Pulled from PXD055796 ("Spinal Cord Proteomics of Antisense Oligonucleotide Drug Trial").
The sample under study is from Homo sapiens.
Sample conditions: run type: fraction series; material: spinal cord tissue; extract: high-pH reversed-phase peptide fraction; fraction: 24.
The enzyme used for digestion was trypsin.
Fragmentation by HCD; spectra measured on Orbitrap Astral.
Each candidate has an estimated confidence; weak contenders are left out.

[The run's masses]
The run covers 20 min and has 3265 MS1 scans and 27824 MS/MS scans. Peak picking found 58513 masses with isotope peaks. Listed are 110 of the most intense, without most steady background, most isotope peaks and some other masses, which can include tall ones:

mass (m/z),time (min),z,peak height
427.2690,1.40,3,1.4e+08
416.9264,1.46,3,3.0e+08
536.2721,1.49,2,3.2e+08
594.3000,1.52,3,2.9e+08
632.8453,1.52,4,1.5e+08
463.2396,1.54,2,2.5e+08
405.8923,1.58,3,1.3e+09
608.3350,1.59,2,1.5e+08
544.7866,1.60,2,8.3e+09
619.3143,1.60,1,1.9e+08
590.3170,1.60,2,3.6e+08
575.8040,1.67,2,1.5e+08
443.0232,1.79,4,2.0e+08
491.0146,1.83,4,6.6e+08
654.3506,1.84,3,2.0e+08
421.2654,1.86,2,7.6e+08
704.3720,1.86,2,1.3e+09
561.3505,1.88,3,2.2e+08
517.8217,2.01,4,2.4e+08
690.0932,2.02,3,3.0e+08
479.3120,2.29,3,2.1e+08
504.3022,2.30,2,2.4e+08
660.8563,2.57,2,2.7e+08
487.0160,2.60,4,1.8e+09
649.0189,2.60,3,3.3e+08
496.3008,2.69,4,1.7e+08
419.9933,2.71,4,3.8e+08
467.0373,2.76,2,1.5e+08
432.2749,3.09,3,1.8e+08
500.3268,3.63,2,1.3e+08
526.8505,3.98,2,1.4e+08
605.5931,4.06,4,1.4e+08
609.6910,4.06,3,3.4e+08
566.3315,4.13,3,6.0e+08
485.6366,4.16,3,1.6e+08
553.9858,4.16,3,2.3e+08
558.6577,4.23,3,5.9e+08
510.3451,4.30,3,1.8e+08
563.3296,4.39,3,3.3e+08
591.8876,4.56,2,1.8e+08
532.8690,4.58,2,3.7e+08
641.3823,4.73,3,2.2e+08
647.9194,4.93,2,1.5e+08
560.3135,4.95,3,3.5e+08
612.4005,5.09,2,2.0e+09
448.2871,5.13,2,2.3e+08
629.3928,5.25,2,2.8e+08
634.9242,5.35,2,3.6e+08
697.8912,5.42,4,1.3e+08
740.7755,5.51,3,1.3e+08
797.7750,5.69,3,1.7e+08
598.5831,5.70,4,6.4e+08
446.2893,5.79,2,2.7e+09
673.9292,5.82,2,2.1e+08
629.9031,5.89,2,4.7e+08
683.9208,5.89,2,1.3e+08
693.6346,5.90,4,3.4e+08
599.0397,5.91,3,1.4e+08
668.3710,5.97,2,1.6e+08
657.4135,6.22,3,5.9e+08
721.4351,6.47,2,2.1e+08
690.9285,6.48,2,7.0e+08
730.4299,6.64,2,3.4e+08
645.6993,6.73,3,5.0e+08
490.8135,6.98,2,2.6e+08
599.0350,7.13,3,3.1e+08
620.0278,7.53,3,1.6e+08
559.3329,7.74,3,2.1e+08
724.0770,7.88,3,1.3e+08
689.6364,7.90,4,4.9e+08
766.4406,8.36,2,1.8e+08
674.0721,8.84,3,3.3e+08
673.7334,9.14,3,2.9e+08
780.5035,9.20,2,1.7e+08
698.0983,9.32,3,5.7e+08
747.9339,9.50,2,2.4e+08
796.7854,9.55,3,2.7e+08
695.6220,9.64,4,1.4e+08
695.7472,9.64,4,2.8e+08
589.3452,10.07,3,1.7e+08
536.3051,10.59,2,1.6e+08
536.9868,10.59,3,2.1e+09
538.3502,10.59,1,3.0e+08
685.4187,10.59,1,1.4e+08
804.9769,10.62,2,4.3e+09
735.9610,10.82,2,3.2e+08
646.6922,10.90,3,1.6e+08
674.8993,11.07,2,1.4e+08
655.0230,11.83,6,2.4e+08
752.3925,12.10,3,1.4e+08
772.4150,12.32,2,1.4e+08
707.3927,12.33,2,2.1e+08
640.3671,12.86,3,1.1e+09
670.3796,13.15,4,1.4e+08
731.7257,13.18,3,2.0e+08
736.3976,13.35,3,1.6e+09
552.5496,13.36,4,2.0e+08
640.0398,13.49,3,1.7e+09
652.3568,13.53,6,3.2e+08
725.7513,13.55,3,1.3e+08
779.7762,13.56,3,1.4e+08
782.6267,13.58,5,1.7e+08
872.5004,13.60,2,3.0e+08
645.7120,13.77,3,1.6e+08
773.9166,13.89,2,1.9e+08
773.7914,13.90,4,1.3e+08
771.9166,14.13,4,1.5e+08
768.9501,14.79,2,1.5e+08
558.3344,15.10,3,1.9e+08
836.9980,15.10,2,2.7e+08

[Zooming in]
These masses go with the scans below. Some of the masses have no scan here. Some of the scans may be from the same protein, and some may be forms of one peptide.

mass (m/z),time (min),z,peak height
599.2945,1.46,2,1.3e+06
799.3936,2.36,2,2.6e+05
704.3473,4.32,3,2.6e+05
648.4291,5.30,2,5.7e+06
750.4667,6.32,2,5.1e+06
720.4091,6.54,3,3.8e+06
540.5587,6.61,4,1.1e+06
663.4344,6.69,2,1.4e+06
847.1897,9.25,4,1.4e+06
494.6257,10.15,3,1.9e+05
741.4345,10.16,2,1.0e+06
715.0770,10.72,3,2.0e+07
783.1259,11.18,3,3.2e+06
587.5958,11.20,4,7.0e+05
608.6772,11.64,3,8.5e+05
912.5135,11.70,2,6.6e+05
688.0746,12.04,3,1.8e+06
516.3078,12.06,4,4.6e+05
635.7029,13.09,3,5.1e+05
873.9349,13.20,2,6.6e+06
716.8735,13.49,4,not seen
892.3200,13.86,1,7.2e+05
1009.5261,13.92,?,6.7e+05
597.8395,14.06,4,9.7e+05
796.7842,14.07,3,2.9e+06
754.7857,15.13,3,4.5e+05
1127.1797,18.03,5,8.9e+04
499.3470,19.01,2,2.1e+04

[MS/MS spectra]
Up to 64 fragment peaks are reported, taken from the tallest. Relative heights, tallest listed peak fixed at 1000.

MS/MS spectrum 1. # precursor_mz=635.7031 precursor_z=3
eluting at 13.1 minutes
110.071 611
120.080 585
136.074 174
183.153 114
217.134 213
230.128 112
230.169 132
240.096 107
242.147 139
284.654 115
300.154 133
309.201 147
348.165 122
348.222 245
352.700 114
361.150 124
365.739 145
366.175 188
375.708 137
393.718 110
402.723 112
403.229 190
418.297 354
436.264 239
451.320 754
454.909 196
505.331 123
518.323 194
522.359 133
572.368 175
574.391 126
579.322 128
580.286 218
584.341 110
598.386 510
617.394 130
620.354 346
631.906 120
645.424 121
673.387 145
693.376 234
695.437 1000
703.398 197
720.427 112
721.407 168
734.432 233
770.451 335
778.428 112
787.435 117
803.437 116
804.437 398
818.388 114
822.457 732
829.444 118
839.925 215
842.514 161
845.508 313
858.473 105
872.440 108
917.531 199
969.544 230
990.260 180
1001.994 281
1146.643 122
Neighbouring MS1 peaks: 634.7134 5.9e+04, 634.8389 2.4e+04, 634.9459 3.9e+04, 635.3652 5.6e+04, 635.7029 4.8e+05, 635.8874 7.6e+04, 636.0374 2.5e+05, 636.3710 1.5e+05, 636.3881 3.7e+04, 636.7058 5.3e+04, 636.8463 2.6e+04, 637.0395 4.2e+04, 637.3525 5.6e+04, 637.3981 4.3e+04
Annotated peaks: imm. F at 120.080, y_3++ at 348.222, y_1 at 451.320, b_2 at 505.331, y_7-NH3++ at 584.341, y_2 at 598.386, b_3 at 620.354, y_3 at 695.437, b_4-H2O at 703.398, b_4 at 721.407, b_5-H2O at 804.437, b_5 at 822.457, y_4 at 842.514, b_6-H2O at 917.531
Peptide candidates: {"(+304.21)-SLDTTLQFPFK(+304.21)": "confident"}
Protein: Proto-oncogene vav (VAV1, P15498)

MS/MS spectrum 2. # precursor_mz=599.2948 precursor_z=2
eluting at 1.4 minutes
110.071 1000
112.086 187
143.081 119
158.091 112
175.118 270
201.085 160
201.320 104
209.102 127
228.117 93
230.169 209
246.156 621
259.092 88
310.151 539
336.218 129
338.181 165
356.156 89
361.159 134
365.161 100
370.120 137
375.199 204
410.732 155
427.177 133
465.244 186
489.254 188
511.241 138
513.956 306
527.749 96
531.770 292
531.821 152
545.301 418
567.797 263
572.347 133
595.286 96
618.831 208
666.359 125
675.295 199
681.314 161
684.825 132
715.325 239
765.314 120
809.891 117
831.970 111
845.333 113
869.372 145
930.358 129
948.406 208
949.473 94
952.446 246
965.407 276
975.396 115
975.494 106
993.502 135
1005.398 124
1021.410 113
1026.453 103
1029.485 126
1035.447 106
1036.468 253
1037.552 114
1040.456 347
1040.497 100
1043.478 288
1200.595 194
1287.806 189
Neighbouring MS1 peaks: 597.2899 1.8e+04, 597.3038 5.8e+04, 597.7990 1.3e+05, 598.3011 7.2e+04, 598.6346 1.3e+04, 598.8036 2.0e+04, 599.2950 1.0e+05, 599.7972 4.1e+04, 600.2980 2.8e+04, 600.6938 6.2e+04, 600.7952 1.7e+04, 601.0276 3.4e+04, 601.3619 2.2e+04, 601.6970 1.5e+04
Annotated peaks: imm. R-NH3 at 112.086, y_1-NH3 at 158.091, y_1 at 175.118, y_2 at 246.156, y_3 at 375.199, b_1 at 465.244, a_3 at 666.359, y_6-H2O at 715.325, b_5 at 952.446
Peptide candidates: {"(+304.21)-C(+57.02)TQEEAR": "tentative"}
Protein: Inorganic pyrophosphatase 2, mitochondrial (PPA2, Q9H2U2), if the peptide is right

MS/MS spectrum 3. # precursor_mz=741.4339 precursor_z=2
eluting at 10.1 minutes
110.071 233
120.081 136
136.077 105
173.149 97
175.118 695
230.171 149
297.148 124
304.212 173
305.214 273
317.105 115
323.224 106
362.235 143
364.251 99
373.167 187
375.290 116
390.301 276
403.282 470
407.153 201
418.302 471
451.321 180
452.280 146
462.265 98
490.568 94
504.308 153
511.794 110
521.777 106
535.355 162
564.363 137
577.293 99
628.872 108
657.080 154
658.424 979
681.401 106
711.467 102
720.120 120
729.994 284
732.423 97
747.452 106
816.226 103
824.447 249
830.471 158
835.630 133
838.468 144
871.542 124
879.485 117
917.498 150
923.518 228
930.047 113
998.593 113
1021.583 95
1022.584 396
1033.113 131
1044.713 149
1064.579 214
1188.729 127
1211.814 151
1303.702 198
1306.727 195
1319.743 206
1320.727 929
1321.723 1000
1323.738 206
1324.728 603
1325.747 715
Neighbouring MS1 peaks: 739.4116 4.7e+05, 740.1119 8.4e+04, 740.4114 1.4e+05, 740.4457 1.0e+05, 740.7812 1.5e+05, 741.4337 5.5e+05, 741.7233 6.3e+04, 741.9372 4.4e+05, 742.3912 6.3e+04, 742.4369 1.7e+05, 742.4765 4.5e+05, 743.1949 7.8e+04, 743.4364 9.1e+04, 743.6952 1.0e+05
Annotated peaks: imm. F at 120.081, y_1 at 175.118, cleaved tag at 305.214, a_1 at 390.301, int. FSGD at 407.153, b_1 at 418.302, y_6 at 658.424, precursor-H2O++ at 732.423, b_5 at 824.447, y_8 at 830.471, y_9 at 917.498, b_6 at 923.518, b_7 at 1022.584, y_10 at 1064.579
Peptide candidates: {"(+304.21)-LFSGDVVLTAR": "confident"}
Protein: Carbonyl reductase [NADPH] 1 (CBR1, P16152)

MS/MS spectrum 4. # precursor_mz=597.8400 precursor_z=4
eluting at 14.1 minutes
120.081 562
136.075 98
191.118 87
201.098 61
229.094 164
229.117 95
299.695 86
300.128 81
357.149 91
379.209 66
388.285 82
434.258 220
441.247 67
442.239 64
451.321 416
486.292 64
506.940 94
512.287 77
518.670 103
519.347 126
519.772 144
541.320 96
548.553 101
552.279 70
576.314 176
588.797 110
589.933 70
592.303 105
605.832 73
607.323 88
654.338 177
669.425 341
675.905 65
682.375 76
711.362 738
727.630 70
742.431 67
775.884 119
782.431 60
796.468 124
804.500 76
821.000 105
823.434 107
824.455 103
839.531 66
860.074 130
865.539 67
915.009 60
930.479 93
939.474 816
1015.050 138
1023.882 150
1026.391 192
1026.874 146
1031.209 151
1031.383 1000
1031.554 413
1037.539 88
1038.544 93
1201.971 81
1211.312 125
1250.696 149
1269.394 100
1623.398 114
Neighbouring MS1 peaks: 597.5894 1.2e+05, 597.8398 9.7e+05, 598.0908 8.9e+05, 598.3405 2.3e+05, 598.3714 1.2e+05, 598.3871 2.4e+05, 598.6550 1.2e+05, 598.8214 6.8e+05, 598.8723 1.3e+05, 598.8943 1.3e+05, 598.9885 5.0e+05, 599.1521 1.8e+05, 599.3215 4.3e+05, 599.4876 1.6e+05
Annotated peaks: imm. F at 120.081, imm. Y at 136.075, y_2++ at 299.695, int. NNA at 300.128, int. NNAG at 357.149, b_1 at 434.258, int. LVNN at 441.247, y_1 at 451.321, b_3 at 654.338, y_3 at 669.425, y_10++ at 675.905, b_4 at 711.362, b_5 at 824.455, y_5 at 839.531, b_6 at 939.474, b_7 at 1038.544, b_9 at 1250.696
Peptide candidates: {"(+304.21)-EYGGLDVLVNNAGIAFK(+304.21)": "confident"}
Protein: Carbonyl reductase [NADPH] 1 (CBR1, P16152)

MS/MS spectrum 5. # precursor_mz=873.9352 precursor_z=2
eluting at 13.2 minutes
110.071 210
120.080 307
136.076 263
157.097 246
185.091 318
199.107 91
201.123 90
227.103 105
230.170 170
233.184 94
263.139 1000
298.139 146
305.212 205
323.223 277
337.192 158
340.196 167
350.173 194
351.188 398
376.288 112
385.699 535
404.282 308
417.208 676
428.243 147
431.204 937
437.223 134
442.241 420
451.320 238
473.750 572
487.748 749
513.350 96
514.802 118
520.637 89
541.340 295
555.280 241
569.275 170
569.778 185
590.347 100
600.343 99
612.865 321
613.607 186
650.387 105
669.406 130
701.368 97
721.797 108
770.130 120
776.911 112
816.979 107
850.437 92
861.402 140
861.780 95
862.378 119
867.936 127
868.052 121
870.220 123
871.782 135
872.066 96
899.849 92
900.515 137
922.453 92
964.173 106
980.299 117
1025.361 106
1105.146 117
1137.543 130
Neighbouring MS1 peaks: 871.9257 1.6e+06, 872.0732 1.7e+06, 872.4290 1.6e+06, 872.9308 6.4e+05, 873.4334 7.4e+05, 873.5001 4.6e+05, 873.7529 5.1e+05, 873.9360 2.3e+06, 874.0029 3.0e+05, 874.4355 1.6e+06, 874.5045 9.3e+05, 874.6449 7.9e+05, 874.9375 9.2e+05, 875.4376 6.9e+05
Annotated peaks: imm. H at 110.071, imm. F at 120.080, imm. Y at 136.076, y_2 at 263.139, cleaved tag at 305.212, y_3 at 350.173, a_1 at 376.288, b_1 at 404.282, b_5++ at 487.748, a_2 at 513.350, b_2 at 541.340, b_6++ at 569.275, b_6++ isotope at 569.778, b_3 at 701.368, b_4 at 861.402, b_6 at 1137.543
Peptide candidates: {"(+304.21)-VHC(+57.02)C(+57.02)LYFISPF": "confident"}
Protein: Septin-4 (SEPTIN4, O43236) (or a close relative)

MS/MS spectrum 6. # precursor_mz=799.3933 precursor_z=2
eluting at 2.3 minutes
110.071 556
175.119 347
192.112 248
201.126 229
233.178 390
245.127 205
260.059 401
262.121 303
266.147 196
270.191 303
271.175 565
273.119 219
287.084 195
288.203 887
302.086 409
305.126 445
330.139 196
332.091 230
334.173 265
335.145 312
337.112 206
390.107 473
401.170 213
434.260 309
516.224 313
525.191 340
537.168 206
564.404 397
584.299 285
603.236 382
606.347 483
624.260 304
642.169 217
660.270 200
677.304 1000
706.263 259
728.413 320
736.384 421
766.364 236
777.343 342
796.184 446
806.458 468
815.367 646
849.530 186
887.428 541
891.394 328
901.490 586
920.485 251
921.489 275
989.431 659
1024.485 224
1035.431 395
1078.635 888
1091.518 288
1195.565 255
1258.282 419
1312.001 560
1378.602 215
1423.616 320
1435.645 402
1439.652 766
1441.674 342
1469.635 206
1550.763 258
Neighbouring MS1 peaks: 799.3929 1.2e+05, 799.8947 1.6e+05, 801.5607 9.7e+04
Annotated peaks: y_1 at 175.119, y_2-H2O at 270.191, y_2-NH3 at 271.175, y_2 at 288.203, int. DC(+57.02)N at 390.107, b_1 at 434.260, b_3 at 606.347, y_5-NH3 at 660.270, y_5 at 677.304, b_5 at 806.458, y_7 at 891.394, b_6 at 921.489, b_8 at 1195.565
Peptide candidates: {"(+304.21)-EATTVDC(+57.02)NDLR": "confident"}
Protein: Leucine-rich repeat neuronal protein 1 (LRRN1, Q6UXK5)

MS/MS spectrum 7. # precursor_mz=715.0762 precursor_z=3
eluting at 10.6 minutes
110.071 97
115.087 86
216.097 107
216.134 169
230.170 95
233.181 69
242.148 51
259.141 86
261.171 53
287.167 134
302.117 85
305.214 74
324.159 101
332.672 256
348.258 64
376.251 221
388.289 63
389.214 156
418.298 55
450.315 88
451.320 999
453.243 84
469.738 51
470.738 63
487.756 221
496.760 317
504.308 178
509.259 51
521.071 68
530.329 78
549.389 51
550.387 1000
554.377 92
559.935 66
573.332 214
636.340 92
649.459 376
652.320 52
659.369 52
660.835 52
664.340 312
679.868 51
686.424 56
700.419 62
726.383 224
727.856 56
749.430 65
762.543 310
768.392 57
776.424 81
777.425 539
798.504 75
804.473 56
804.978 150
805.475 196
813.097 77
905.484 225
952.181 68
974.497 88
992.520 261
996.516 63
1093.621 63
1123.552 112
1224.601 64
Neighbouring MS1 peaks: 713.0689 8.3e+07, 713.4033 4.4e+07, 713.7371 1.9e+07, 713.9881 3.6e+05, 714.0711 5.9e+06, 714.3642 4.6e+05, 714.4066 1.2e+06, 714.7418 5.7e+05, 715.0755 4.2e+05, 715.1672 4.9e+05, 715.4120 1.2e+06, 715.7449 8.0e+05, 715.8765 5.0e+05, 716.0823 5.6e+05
Annotated peaks: int. QS at 216.097, int. IQ at 242.148, cleaved tag at 305.214, a_1 at 348.258, b_1 at 376.251, y_1 at 451.320, b_2 at 504.308, y_2 at 550.387, a_3 at 636.340, y_3 at 649.459, b_3 at 664.340, a_4 at 749.430, y_4 at 762.543, b_4 at 777.425, b_5 at 905.484, b_6-H2O at 974.497, b_6 at 992.520, b_7 at 1123.552, b_8 at 1224.601
Peptide candidates: {"(+304.21)-AQC(+57.02)IQSMTRLVVK(+304.21) as its M+1 isotope": "fairly confident"}
Protein: Septin-4 (SEPTIN4, O43236)

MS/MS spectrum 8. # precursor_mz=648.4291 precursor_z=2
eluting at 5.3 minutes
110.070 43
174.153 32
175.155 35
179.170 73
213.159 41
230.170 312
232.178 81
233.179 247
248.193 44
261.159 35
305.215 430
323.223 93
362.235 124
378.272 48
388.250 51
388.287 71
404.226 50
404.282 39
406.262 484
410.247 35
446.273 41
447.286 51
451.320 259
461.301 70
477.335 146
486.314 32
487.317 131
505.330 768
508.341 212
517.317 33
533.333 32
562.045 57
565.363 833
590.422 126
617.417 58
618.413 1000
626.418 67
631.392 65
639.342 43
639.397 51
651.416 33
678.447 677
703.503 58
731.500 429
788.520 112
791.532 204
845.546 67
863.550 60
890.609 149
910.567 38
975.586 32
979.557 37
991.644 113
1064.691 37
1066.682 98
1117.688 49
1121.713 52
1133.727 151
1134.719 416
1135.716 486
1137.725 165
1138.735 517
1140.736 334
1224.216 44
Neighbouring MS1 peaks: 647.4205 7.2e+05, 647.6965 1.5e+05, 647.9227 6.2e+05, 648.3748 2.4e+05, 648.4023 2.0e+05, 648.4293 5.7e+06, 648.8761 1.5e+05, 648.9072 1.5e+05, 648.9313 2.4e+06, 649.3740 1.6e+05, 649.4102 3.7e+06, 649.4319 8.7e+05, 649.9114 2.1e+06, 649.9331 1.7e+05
Annotated peaks: int. VI at 213.159, cleaved tag at 305.215, b_1 at 406.262, y_1 at 451.320, a_2 at 477.335, b_2-H2O at 487.317, b_2 at 505.330, y_2 at 508.341, y_3 at 565.363, a_3 at 590.422, b_3 at 618.413, y_4 at 678.447, a_4 at 703.503, b_4 at 731.500, b_5 at 788.520, y_5 at 791.532, b_6 at 845.546
Peptide candidates: {"(+304.21)-TVIIGGK(+304.21)": "fairly confident", "(+304.21)-TVLLGGK(+304.21)": "doubtful"}
Mass alone cannot separate the I and L versions.
Protein: Glycogen phosphorylase, liver form (PYGL, P06737) (or a close relative)

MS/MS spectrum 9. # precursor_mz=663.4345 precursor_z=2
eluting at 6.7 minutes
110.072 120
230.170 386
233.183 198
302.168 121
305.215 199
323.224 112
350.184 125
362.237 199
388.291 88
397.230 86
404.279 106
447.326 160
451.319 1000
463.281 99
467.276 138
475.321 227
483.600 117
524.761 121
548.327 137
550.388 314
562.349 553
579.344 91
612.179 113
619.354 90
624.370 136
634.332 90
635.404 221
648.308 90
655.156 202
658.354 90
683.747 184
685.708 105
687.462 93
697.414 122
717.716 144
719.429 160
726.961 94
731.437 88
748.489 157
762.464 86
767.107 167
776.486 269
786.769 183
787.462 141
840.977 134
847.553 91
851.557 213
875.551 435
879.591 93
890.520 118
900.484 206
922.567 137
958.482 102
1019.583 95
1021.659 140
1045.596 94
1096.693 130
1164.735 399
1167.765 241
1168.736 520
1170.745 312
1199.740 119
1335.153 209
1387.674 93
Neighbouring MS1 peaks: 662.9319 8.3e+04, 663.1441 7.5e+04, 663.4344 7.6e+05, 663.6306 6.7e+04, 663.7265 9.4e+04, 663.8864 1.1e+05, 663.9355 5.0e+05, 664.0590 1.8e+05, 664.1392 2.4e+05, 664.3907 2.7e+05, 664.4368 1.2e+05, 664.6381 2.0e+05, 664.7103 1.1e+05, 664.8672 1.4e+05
Annotated peaks: cleaved tag at 305.215, b_1 at 362.237, a_2 at 447.326, y_1 at 451.319, b_2 at 475.321, y_2 at 550.388, b_3 at 562.349, a_5 at 748.489, b_5 at 776.486, a_6 at 847.553, y_5 at 851.557, b_6 at 875.551
Peptide candidates: {"(+304.21)-GLSTLVK(+304.21)": "doubtful"}
Protein: Rab GTPase-activating protein 1-like (RABGAP1L, Q5R372), if the peptide is right

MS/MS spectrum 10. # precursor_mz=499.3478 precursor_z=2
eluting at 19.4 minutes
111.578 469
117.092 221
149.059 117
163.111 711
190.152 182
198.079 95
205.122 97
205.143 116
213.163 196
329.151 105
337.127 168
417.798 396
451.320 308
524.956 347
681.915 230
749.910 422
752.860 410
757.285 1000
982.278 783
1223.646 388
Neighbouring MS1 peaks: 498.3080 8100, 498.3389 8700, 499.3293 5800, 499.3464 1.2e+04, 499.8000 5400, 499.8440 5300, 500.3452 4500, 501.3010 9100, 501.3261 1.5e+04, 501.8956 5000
Annotated peaks: nothing assigned
Peptide candidates: not identified

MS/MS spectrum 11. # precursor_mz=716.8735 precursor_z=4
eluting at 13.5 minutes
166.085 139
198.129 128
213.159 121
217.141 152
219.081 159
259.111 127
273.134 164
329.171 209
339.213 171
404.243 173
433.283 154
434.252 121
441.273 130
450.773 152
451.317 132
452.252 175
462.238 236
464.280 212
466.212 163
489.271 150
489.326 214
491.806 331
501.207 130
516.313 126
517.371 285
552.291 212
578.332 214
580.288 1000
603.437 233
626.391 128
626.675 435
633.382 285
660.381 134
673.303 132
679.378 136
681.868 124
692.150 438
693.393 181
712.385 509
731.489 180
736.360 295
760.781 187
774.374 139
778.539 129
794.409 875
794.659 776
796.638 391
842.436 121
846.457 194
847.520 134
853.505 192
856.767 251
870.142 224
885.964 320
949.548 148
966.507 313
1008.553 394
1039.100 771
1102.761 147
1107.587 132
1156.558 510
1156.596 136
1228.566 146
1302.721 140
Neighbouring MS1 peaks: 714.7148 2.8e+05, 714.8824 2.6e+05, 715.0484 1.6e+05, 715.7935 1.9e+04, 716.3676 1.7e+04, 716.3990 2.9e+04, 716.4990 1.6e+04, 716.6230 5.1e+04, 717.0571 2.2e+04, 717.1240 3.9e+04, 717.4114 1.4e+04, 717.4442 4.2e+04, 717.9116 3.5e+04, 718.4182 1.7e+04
Annotated peaks: b_2-CH4SO at 516.313, b_3 at 693.393, y_7 at 774.374, b_7-NH3 at 1107.587
Peptide candidates: {"(+304.21)-QM(+15.99)LVNAFTEQILPHFSTEGPQR as its M+1 isotope": "doubtful", "(+304.21)-C(+57.02)YGYMERHINEIRTAVDK(+304.21) as its M+1 isotope": "doubtful"}
The fragments do not clearly separate these candidates.
Protein: Quinone oxidoreductase PIG3 (TP53I3, Q53FA7), if the peptide is right

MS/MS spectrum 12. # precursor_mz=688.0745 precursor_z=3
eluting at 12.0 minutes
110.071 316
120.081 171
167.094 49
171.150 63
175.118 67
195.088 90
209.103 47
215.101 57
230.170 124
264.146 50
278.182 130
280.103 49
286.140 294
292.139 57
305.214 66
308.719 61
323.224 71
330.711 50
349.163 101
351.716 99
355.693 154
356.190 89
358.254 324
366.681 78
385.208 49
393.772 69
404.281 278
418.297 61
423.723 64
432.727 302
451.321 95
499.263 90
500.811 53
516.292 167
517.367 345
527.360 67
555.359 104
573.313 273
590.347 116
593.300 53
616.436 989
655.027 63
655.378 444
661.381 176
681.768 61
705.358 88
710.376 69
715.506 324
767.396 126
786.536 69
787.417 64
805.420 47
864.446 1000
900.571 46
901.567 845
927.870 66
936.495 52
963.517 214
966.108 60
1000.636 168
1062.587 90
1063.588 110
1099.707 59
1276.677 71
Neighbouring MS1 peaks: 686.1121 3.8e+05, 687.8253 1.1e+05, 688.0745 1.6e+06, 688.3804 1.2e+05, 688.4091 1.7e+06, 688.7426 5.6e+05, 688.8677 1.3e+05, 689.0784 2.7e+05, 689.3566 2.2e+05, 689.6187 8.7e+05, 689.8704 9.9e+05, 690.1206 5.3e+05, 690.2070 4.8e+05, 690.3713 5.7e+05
Annotated peaks: imm. H at 110.071, imm. F at 120.081, int. GH-CO at 167.094, y_1 at 175.118, int. GH at 195.088, int. DV at 215.101, int. VAD at 286.140, int. PGH at 292.139, cleaved tag at 305.214, int. PGHG at 349.163, y_6++ at 355.693, int. VVAD at 385.208, b_1 at 404.281, y_8++ at 432.727, y_4-NH3 at 499.263, y_4 at 516.292, b_2 at 517.367, y_5 at 573.313, b_3 at 616.436, y_6 at 710.376, b_4 at 715.506, y_7 at 767.396, b_5 at 786.536, y_8 at 864.446, b_6 at 901.567, y_9 at 963.517, b_7 at 1000.636, y_10 at 1062.587, y_10 isotope at 1063.588, b_8 at 1099.707, y_12 at 1276.677
Peptide candidates: {"(+304.21)-VLVVADVVVPGHGPPFR": "confident"}
Protein: Metallo-beta-lactamase domain-containing protein 1 (MBLAC1, A4D2B0)

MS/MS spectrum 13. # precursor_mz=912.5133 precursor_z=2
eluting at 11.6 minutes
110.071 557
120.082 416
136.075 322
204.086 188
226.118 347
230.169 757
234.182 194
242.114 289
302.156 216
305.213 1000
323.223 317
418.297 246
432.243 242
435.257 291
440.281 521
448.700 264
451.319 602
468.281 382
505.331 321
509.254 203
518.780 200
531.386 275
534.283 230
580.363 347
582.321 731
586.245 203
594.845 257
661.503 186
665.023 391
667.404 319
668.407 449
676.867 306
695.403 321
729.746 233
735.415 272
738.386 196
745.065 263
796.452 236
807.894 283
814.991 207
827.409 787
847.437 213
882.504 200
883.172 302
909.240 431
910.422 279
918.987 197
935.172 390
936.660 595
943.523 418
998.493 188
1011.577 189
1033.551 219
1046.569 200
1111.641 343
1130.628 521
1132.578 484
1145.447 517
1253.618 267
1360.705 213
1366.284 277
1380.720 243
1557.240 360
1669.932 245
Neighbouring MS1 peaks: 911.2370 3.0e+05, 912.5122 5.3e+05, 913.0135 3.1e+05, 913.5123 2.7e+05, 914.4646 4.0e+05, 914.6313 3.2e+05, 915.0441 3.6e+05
Annotated peaks: imm. F at 120.082, imm. Y at 136.075, cleaved tag at 305.213, a_1 at 440.281, y_1 at 451.319, b_1 at 468.281, y_2 at 580.363, b_2 at 582.321, a_3 at 667.404, b_3 at 695.403, b_4 at 796.452, b_5 at 943.523
Peptide candidates: {"(+304.21)-YNITFMGLEK(+304.21)": "confident"}
Protein: Histone deacetylase 11 (HDAC11, Q96DB2)

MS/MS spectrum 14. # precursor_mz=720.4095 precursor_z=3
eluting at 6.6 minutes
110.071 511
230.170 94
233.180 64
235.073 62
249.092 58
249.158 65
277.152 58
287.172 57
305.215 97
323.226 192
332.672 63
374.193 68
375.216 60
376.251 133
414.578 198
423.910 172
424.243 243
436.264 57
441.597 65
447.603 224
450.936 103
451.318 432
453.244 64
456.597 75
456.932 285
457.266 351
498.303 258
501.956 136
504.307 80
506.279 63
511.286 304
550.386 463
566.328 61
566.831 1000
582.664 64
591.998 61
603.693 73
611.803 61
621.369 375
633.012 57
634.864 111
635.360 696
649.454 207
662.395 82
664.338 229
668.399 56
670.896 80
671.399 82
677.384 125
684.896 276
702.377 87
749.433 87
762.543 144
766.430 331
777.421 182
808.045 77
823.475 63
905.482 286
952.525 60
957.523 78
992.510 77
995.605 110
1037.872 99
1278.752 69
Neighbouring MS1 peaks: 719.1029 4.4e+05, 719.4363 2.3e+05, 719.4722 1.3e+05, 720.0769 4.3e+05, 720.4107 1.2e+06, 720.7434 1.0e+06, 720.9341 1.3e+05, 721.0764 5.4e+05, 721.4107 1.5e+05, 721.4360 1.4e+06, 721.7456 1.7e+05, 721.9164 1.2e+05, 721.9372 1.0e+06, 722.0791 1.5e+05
Annotated peaks: cleaved tag at 305.215, b_1 at 376.251, y_1 at 451.318, b_2 at 504.307, y_2 at 550.386, y_3 at 649.454, b_3 at 664.338, y_4 at 762.543, b_4 at 777.421, b_5 at 905.482, b_6 at 992.510
Peptide candidates: {"(+304.21)-AQC(+57.02)IQSM(+15.99)TRLVVK(+304.21) as its M+1 isotope": "fairly confident"}
Protein: Septin-4 (SEPTIN4, O43236)

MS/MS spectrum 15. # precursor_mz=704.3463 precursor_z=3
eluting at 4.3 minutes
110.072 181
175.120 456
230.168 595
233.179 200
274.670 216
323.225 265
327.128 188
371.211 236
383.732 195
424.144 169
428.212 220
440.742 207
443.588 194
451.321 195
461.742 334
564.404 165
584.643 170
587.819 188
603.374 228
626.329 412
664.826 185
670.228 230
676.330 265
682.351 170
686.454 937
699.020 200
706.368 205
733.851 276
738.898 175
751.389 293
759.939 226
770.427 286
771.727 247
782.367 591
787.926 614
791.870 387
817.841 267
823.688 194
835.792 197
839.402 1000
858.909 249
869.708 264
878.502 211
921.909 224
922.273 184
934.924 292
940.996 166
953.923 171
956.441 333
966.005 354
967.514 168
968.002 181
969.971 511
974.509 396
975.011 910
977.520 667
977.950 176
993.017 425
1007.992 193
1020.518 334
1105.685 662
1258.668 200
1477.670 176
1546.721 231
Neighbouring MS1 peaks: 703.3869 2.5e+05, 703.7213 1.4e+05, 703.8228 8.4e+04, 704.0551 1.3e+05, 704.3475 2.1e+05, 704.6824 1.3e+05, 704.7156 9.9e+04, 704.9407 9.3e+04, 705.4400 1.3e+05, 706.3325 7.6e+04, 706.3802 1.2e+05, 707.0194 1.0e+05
Annotated peaks: y_1 at 175.120, y_7++ at 461.742, y_11++ at 676.330, y_12++ at 733.851, y_13++ at 782.367, y_14++ at 839.402, y_13-NH3 at 1546.721
Peptide candidates: {"(+304.21)-ENPDNLSDFREEVSR": "fairly confident"}
Protein: Calcium homeostasis modulator protein 2 (CALHM2, Q9HA72)

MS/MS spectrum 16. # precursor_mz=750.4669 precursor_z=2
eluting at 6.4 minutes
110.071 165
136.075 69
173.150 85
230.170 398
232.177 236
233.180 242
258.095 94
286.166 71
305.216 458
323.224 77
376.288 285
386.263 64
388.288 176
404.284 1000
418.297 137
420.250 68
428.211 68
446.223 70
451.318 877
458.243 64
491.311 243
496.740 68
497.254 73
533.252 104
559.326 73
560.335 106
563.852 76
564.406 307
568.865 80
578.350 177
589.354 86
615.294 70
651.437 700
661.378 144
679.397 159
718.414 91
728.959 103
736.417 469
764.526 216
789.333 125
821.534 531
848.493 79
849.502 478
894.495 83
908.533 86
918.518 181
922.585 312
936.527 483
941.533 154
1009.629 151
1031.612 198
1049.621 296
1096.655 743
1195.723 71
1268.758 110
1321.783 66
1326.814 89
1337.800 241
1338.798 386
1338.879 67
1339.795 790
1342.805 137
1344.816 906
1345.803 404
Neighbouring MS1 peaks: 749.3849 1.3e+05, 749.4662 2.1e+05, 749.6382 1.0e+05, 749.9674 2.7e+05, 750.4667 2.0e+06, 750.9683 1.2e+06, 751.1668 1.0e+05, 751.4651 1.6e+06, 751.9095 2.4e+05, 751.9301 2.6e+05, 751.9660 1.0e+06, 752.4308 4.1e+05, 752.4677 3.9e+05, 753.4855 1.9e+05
Annotated peaks: cleaved tag at 305.216, a_1 at 376.288, b_1 at 404.284, y_1 at 451.318, b_2 at 491.311, b_3-H2O at 560.335, y_2 at 564.406, b_3 at 578.350, y_3 at 651.437, b_4-H2O at 661.378, b_4 at 679.397, b_5-H2O at 718.414, b_5 at 736.417, y_4 at 764.526, y_5 at 821.534, b_6 at 849.502, a_7 at 908.533, b_7-H2O at 918.518, y_6 at 922.585, b_7 at 936.527, y_7 at 1009.629, b_8-H2O at 1031.612, b_8 at 1049.621, y_8 at 1096.655
Peptide candidates: {"(+304.21)-VSSTGLSLK(+304.21)": "confident"}
Protein: Alpha-internexin (INA, Q16352)

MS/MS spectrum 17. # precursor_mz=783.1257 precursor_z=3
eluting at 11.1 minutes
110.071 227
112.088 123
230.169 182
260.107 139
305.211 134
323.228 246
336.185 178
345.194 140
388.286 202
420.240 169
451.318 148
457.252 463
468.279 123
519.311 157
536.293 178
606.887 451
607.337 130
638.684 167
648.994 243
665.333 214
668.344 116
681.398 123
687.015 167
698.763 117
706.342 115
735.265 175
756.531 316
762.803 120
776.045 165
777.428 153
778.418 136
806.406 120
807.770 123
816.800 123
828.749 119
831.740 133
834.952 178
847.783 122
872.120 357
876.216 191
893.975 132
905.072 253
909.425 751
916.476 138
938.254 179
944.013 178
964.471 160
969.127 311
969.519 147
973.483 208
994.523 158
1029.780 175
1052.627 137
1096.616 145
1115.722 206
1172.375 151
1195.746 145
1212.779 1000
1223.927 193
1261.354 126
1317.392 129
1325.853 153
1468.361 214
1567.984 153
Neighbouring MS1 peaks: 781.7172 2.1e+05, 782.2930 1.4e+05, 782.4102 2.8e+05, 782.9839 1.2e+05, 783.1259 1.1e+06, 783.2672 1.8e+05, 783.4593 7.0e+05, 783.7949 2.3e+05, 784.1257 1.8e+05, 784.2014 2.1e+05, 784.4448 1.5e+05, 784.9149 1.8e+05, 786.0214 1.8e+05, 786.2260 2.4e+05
Annotated peaks: imm. R-NH3 at 112.088, cleaved tag at 305.211, b_1 at 420.240, y_4 at 457.252, b_2 at 519.311, y_8++ at 606.887, int. PLIK(+304.21) at 756.531, b_5 at 909.425, y_7 at 1115.722, y_8-NH3 at 1195.746, y_8 at 1212.779, y_9 at 1325.853, y_11 at 1567.984
Peptide candidates: {"(+304.21)-DVC(+57.02)TELLPLIK(+304.21)PQGR": "confident"}
Protein: Carbonyl reductase [NADPH] 1 (CBR1, P16152)

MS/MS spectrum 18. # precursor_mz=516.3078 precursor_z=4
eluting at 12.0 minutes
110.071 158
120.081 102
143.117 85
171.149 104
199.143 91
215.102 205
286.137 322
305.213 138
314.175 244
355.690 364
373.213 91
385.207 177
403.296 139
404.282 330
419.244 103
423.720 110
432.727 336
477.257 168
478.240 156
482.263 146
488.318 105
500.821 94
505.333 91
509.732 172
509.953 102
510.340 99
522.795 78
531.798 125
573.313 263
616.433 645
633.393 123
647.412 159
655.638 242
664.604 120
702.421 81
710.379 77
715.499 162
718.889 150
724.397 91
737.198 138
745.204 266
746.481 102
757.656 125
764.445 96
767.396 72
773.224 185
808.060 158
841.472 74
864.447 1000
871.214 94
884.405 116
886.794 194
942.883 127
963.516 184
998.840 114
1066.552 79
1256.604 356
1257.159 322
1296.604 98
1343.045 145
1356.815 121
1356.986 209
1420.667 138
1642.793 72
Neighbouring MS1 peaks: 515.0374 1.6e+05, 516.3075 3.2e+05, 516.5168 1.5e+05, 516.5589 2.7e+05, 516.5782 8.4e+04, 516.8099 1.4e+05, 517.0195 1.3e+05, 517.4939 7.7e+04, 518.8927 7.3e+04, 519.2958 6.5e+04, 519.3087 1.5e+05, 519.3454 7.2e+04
Same neutral mass as scan 12, in a different charge state and at about the same time. Shared peaks include scan 12's b_4, y_5, y_6, y_6++, y_7, y_8, y_8++ and y_9.
Annotated peaks: imm. H at 110.071, imm. F at 120.081, int. VAD at 286.137, cleaved tag at 305.213, y_6++ at 355.690, int. VVAD at 385.207, b_1 at 404.282, y_3 at 419.244, y_8++ at 432.727, y_9++ at 482.263, y_10++ at 531.798, y_5 at 573.313, b_3 at 616.433, y_6 at 710.379, b_4 at 715.499, y_7 at 767.396, y_8 at 864.447, y_9 at 963.516
Peptide candidates: {"(+304.21)-VLVVADVVVPGHGPPFR": "confident"}
Protein: Metallo-beta-lactamase domain-containing protein 1 (MBLAC1, A4D2B0)

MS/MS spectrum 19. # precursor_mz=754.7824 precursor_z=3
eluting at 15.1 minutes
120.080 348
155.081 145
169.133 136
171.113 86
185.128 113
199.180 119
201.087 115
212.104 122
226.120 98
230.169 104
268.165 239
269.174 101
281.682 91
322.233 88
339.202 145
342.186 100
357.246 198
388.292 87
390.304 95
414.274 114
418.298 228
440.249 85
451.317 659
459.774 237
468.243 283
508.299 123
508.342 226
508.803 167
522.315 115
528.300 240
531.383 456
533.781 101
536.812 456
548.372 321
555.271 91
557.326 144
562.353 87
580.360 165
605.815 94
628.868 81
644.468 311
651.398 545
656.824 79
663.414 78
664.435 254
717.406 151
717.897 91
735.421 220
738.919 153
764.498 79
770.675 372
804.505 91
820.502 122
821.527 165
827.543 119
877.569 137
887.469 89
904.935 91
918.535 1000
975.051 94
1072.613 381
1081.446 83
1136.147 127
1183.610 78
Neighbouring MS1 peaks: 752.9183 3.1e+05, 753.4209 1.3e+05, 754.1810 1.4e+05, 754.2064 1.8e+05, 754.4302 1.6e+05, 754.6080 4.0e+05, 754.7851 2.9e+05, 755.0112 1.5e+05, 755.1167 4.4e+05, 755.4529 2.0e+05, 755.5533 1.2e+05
Annotated peaks: int. PGL at 268.165, y_2-H2O++ at 281.682, int. PGLA at 339.202, a_1 at 390.304, b_1 at 418.298, y_1 at 451.317, int. PGLAE at 468.243, b_2 at 531.383, y_2-H2O at 562.353, y_2 at 580.360, b_3 at 644.468, y_3 at 651.398, y_4 at 764.498, b_4 at 804.505, y_5 at 877.569, b_5 at 918.535, b_7 at 1072.613
Peptide candidates: {"(+304.21)-LLLC(+57.02)NPGLAELIAEK(+304.21)": "confident"}
Protein: Glycogen phosphorylase, liver form (PYGL, P06737)

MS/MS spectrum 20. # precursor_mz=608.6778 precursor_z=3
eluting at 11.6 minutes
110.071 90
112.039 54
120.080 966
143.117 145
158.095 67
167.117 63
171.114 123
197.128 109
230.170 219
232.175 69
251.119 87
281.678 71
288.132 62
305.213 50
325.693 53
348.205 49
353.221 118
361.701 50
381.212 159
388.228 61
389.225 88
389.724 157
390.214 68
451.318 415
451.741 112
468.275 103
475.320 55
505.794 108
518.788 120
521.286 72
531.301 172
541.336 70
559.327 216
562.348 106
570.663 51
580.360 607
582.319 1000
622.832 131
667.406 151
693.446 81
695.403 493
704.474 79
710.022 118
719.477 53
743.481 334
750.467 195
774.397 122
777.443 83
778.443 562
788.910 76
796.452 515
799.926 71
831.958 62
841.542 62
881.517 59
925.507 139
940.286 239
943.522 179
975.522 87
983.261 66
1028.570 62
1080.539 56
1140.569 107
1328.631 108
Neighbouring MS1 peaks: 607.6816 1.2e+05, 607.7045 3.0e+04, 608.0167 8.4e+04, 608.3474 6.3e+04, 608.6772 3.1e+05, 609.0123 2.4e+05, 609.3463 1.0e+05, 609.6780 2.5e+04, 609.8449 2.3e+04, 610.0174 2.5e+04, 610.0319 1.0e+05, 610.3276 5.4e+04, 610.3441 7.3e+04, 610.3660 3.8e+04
Same neutral mass as scan 13, at another charge and at about the same time. Shared peaks include that scan's b_1, b_2, b_3, b_4, b_5, y_1 and y_2.
Annotated peaks: imm. F at 120.080, int. GL-CO at 143.117, int. GL at 171.114, y_2-H2O++ at 281.678, cleaved tag at 305.213, y_1 at 451.318, b_1 at 468.275, y_6-H2O++ at 505.794, y_2-H2O at 562.348, y_2 at 580.360, b_2 at 582.319, a_3 at 667.406, y_3 at 693.446, b_3 at 695.403, y_4 at 750.467, b_4-H2O at 778.443, b_4 at 796.452, y_5 at 881.517, b_5-H2O at 925.507, b_5 at 943.522, y_6 at 1028.570
Peptide candidates: {"(+304.21)-YNITFMGLEK(+304.21)": "confident"}
Protein: Histone deacetylase 11 (HDAC11, Q96DB2)

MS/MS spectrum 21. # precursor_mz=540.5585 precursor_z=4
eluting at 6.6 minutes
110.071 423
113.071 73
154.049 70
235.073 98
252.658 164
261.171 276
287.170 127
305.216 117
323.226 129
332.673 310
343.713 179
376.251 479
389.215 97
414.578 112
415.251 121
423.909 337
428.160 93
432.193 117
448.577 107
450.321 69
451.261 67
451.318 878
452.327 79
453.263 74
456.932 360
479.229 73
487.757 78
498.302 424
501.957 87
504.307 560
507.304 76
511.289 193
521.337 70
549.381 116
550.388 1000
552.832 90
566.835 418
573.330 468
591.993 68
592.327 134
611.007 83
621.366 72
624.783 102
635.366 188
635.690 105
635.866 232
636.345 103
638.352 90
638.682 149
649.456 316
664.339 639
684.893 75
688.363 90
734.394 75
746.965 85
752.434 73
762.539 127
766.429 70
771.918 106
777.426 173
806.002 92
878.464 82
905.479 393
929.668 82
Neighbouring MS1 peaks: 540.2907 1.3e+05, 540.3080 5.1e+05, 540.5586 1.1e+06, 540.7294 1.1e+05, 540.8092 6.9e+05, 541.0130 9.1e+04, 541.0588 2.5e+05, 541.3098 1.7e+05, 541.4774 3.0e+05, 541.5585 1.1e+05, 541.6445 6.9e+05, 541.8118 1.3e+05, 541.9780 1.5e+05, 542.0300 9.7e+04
Annotated peaks: cleaved tag at 305.216, b_1 at 376.251, y_1 at 451.318, b_2 at 504.307, y_2 at 550.388, a_3 at 636.345, y_3 at 649.456, b_3 at 664.339, y_4 at 762.539, b_4 at 777.426
Peptide candidates: {"(+304.21)-AQC(+57.02)IQ(+0.98)SM(+15.99)TRLVVK(+304.21)": "leaning", "(+304.21)-AQC(+57.02)IQSM(+15.99)TRLVVK(+304.21) as its M+1 isotope": "doubtful"}
A deamidated peptide is hard to tell from a heavier isotope of the unmodified one.
Protein: Septin-4 (SEPTIN4, O43236)

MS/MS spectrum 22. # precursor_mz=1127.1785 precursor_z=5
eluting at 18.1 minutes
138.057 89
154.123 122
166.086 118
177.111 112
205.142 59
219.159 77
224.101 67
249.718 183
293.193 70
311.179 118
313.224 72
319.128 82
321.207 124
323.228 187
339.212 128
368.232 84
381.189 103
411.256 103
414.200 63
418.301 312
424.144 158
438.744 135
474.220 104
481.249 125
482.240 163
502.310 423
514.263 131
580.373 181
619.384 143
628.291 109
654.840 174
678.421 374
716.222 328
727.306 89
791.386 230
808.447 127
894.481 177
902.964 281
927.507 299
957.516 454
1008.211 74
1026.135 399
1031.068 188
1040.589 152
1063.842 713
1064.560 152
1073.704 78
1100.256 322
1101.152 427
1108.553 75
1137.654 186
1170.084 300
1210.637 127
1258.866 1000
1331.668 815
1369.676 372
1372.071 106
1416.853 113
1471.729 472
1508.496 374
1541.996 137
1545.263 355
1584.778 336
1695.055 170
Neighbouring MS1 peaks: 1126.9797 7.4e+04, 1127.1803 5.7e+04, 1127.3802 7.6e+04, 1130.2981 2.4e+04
Annotated peaks: nothing assigned
Peptide candidates: no reliable match

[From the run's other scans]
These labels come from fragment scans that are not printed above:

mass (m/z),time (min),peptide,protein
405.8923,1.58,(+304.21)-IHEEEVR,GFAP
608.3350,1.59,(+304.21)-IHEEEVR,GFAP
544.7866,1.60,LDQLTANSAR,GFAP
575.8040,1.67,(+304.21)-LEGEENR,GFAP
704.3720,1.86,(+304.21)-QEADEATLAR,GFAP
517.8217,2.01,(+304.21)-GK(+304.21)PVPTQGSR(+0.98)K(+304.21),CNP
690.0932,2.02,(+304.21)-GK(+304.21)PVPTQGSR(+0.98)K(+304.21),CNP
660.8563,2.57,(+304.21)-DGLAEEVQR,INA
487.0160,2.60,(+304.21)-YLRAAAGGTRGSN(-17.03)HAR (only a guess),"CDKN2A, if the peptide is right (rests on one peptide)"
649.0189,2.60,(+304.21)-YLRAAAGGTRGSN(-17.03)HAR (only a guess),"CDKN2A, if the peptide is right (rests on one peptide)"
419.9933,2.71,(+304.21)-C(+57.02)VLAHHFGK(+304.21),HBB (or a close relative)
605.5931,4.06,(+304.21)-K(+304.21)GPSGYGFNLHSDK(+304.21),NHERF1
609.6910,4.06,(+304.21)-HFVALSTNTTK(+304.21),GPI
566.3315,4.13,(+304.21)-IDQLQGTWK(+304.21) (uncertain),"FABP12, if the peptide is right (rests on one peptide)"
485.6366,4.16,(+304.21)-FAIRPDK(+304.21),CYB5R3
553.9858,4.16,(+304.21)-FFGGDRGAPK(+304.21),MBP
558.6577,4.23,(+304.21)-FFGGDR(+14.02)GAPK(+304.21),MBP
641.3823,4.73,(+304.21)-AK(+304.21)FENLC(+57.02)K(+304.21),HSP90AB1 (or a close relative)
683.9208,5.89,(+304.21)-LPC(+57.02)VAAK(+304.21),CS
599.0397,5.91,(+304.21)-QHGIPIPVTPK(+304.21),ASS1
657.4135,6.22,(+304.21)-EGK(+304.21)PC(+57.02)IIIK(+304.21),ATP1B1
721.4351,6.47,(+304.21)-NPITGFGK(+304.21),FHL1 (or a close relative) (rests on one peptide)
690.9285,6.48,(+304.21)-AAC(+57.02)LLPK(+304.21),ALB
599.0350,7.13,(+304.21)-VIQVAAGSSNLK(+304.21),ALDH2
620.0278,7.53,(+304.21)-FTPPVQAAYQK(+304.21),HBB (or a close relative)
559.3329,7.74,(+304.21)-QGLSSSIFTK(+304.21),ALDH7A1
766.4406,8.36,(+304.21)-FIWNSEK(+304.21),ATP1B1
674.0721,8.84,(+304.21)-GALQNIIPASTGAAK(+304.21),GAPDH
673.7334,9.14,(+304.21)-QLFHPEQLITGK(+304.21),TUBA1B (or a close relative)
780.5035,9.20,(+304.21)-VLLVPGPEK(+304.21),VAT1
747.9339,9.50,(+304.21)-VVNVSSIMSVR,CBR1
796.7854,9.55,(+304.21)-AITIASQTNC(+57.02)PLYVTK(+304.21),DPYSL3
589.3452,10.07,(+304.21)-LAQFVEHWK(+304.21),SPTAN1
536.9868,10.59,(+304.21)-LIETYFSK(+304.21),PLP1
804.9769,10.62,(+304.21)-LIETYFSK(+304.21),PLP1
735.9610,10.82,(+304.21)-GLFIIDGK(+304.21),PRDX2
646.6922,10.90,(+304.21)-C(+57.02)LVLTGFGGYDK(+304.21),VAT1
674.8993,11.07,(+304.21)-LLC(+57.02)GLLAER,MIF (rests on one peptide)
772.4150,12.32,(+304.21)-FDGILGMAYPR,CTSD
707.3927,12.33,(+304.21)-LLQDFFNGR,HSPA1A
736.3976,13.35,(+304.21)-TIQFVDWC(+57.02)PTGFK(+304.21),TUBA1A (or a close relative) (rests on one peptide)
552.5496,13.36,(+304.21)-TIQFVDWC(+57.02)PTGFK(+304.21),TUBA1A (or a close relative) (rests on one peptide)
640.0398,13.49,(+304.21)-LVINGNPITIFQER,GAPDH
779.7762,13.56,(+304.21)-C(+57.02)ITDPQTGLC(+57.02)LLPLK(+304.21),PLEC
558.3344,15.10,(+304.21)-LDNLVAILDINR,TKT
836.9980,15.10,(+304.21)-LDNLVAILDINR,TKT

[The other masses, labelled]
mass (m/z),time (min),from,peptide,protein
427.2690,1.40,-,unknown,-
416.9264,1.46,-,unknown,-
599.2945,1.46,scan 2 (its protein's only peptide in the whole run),(+304.21)-C(+57.02)TQEEAR (only a guess),"PPA2, if the peptide is right (rests on one peptide)"
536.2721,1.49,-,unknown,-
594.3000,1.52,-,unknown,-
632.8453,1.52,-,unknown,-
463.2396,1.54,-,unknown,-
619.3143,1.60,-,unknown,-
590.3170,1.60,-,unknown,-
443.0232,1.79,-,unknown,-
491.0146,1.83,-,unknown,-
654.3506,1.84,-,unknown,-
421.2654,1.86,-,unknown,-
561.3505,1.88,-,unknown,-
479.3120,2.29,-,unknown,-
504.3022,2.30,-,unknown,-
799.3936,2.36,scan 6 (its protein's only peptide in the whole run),(+304.21)-EATTVDC(+57.02)NDLR,LRRN1 (rests on one peptide)
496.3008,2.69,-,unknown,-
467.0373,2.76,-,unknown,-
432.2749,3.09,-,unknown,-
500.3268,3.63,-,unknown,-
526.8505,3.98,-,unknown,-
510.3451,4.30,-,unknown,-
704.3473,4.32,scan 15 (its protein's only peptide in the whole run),(+304.21)-ENPDNLSDFREEVSR,CALHM2 (rests on one peptide)
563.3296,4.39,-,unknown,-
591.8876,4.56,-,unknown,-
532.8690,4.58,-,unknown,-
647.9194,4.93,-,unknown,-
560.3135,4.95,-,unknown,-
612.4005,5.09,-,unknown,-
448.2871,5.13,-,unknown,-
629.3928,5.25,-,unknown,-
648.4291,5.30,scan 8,(+304.21)-TVIIGGK(+304.21),PYGL (or a close relative)
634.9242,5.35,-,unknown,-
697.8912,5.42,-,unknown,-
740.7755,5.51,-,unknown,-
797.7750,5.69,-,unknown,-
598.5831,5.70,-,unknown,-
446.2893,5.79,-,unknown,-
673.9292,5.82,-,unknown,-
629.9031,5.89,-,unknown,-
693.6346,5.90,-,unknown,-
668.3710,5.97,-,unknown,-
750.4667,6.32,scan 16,(+304.21)-VSSTGLSLK(+304.21),INA
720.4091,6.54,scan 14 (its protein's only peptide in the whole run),(+304.21)-AQC(+57.02)IQSM(+15.99)TRLVVK(+304.21) as its M+1 isotope,SEPTIN4 (rests on one peptide)
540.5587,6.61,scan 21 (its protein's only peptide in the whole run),(+304.21)-AQC(+57.02)IQ(+0.98)SM(+15.99)TRLVVK(+304.21) (uncertain),SEPTIN4 (rests on one peptide)
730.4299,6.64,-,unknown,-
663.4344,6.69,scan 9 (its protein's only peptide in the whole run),(+304.21)-GLSTLVK(+304.21) (only a guess),"RABGAP1L, if the peptide is right (rests on one peptide)"
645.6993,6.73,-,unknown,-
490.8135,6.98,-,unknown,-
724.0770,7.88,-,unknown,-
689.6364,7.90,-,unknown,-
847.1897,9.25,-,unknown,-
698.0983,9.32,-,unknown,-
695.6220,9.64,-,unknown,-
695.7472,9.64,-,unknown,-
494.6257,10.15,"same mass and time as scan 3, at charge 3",(+304.21)-LFSGDVVLTAR,CBR1
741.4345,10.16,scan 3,(+304.21)-LFSGDVVLTAR,CBR1
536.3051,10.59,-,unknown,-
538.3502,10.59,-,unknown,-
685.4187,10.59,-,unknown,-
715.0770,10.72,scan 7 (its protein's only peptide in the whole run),(+304.21)-AQC(+57.02)IQSMTRLVVK(+304.21) as its M+1 isotope,SEPTIN4 (rests on one peptide)
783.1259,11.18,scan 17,(+304.21)-DVC(+57.02)TELLPLIK(+304.21)PQGR,CBR1
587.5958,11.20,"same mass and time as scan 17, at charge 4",(+304.21)-DVC(+57.02)TELLPLIK(+304.21)PQGR,CBR1
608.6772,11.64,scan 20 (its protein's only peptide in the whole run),(+304.21)-YNITFMGLEK(+304.21),HDAC11 (rests on one peptide)
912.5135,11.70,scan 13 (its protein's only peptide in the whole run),(+304.21)-YNITFMGLEK(+304.21),HDAC11 (rests on one peptide)
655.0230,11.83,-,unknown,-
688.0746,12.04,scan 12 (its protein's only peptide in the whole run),(+304.21)-VLVVADVVVPGHGPPFR,MBLAC1 (rests on one peptide)
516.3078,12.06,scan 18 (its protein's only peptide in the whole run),(+304.21)-VLVVADVVVPGHGPPFR,MBLAC1 (rests on one peptide)
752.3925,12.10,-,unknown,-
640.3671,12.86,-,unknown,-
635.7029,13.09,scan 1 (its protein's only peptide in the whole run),(+304.21)-SLDTTLQFPFK(+304.21),VAV1 (rests on one peptide)
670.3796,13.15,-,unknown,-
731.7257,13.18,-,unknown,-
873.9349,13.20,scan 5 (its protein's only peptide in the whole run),(+304.21)-VHC(+57.02)C(+57.02)LYFISPF,SEPTIN4 (or a close relative) (rests on one peptide)
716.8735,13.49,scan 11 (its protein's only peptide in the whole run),(+304.21)-QM(+15.99)LVNAFTEQILPHFSTEGPQR as its M+1 isotope (only a guess),"TP53I3, if the peptide is right (rests on one peptide)"
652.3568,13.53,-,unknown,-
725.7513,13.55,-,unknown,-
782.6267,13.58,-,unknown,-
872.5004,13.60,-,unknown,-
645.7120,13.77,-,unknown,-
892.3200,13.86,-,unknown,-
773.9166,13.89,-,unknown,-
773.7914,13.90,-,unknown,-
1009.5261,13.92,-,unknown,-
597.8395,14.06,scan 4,(+304.21)-EYGGLDVLVNNAGIAFK(+304.21),CBR1
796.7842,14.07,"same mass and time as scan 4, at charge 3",(+304.21)-EYGGLDVLVNNAGIAFK(+304.21),CBR1
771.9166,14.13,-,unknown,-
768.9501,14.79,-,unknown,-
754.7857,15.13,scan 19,(+304.21)-LLLC(+57.02)NPGLAELIAEK(+304.21),PYGL
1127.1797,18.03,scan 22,unknown,-
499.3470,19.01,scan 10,unknown,-

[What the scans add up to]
- Scans 3, 4 and 17: 3 peptides of Carbonyl reductase [NADPH] 1 (CBR1, P16152). These scans cover residues 28-38, 80-96 and 120-134 of its 277 residues.
- Scans 5, 7, 14 and 21: 2 peptides of Septin-4 (SEPTIN4, O43236). These scans cover residues 253-263 and 409-421 of its 478 residues. 1 of the peptides could also come from a close relative.
- Scans 8 and 19: 2 peptides of Glycogen phosphorylase, liver form (PYGL, P06737). These scans cover residues 493-507 and 603-609 of its 847 residues. 1 of the peptides could also come from a close relative.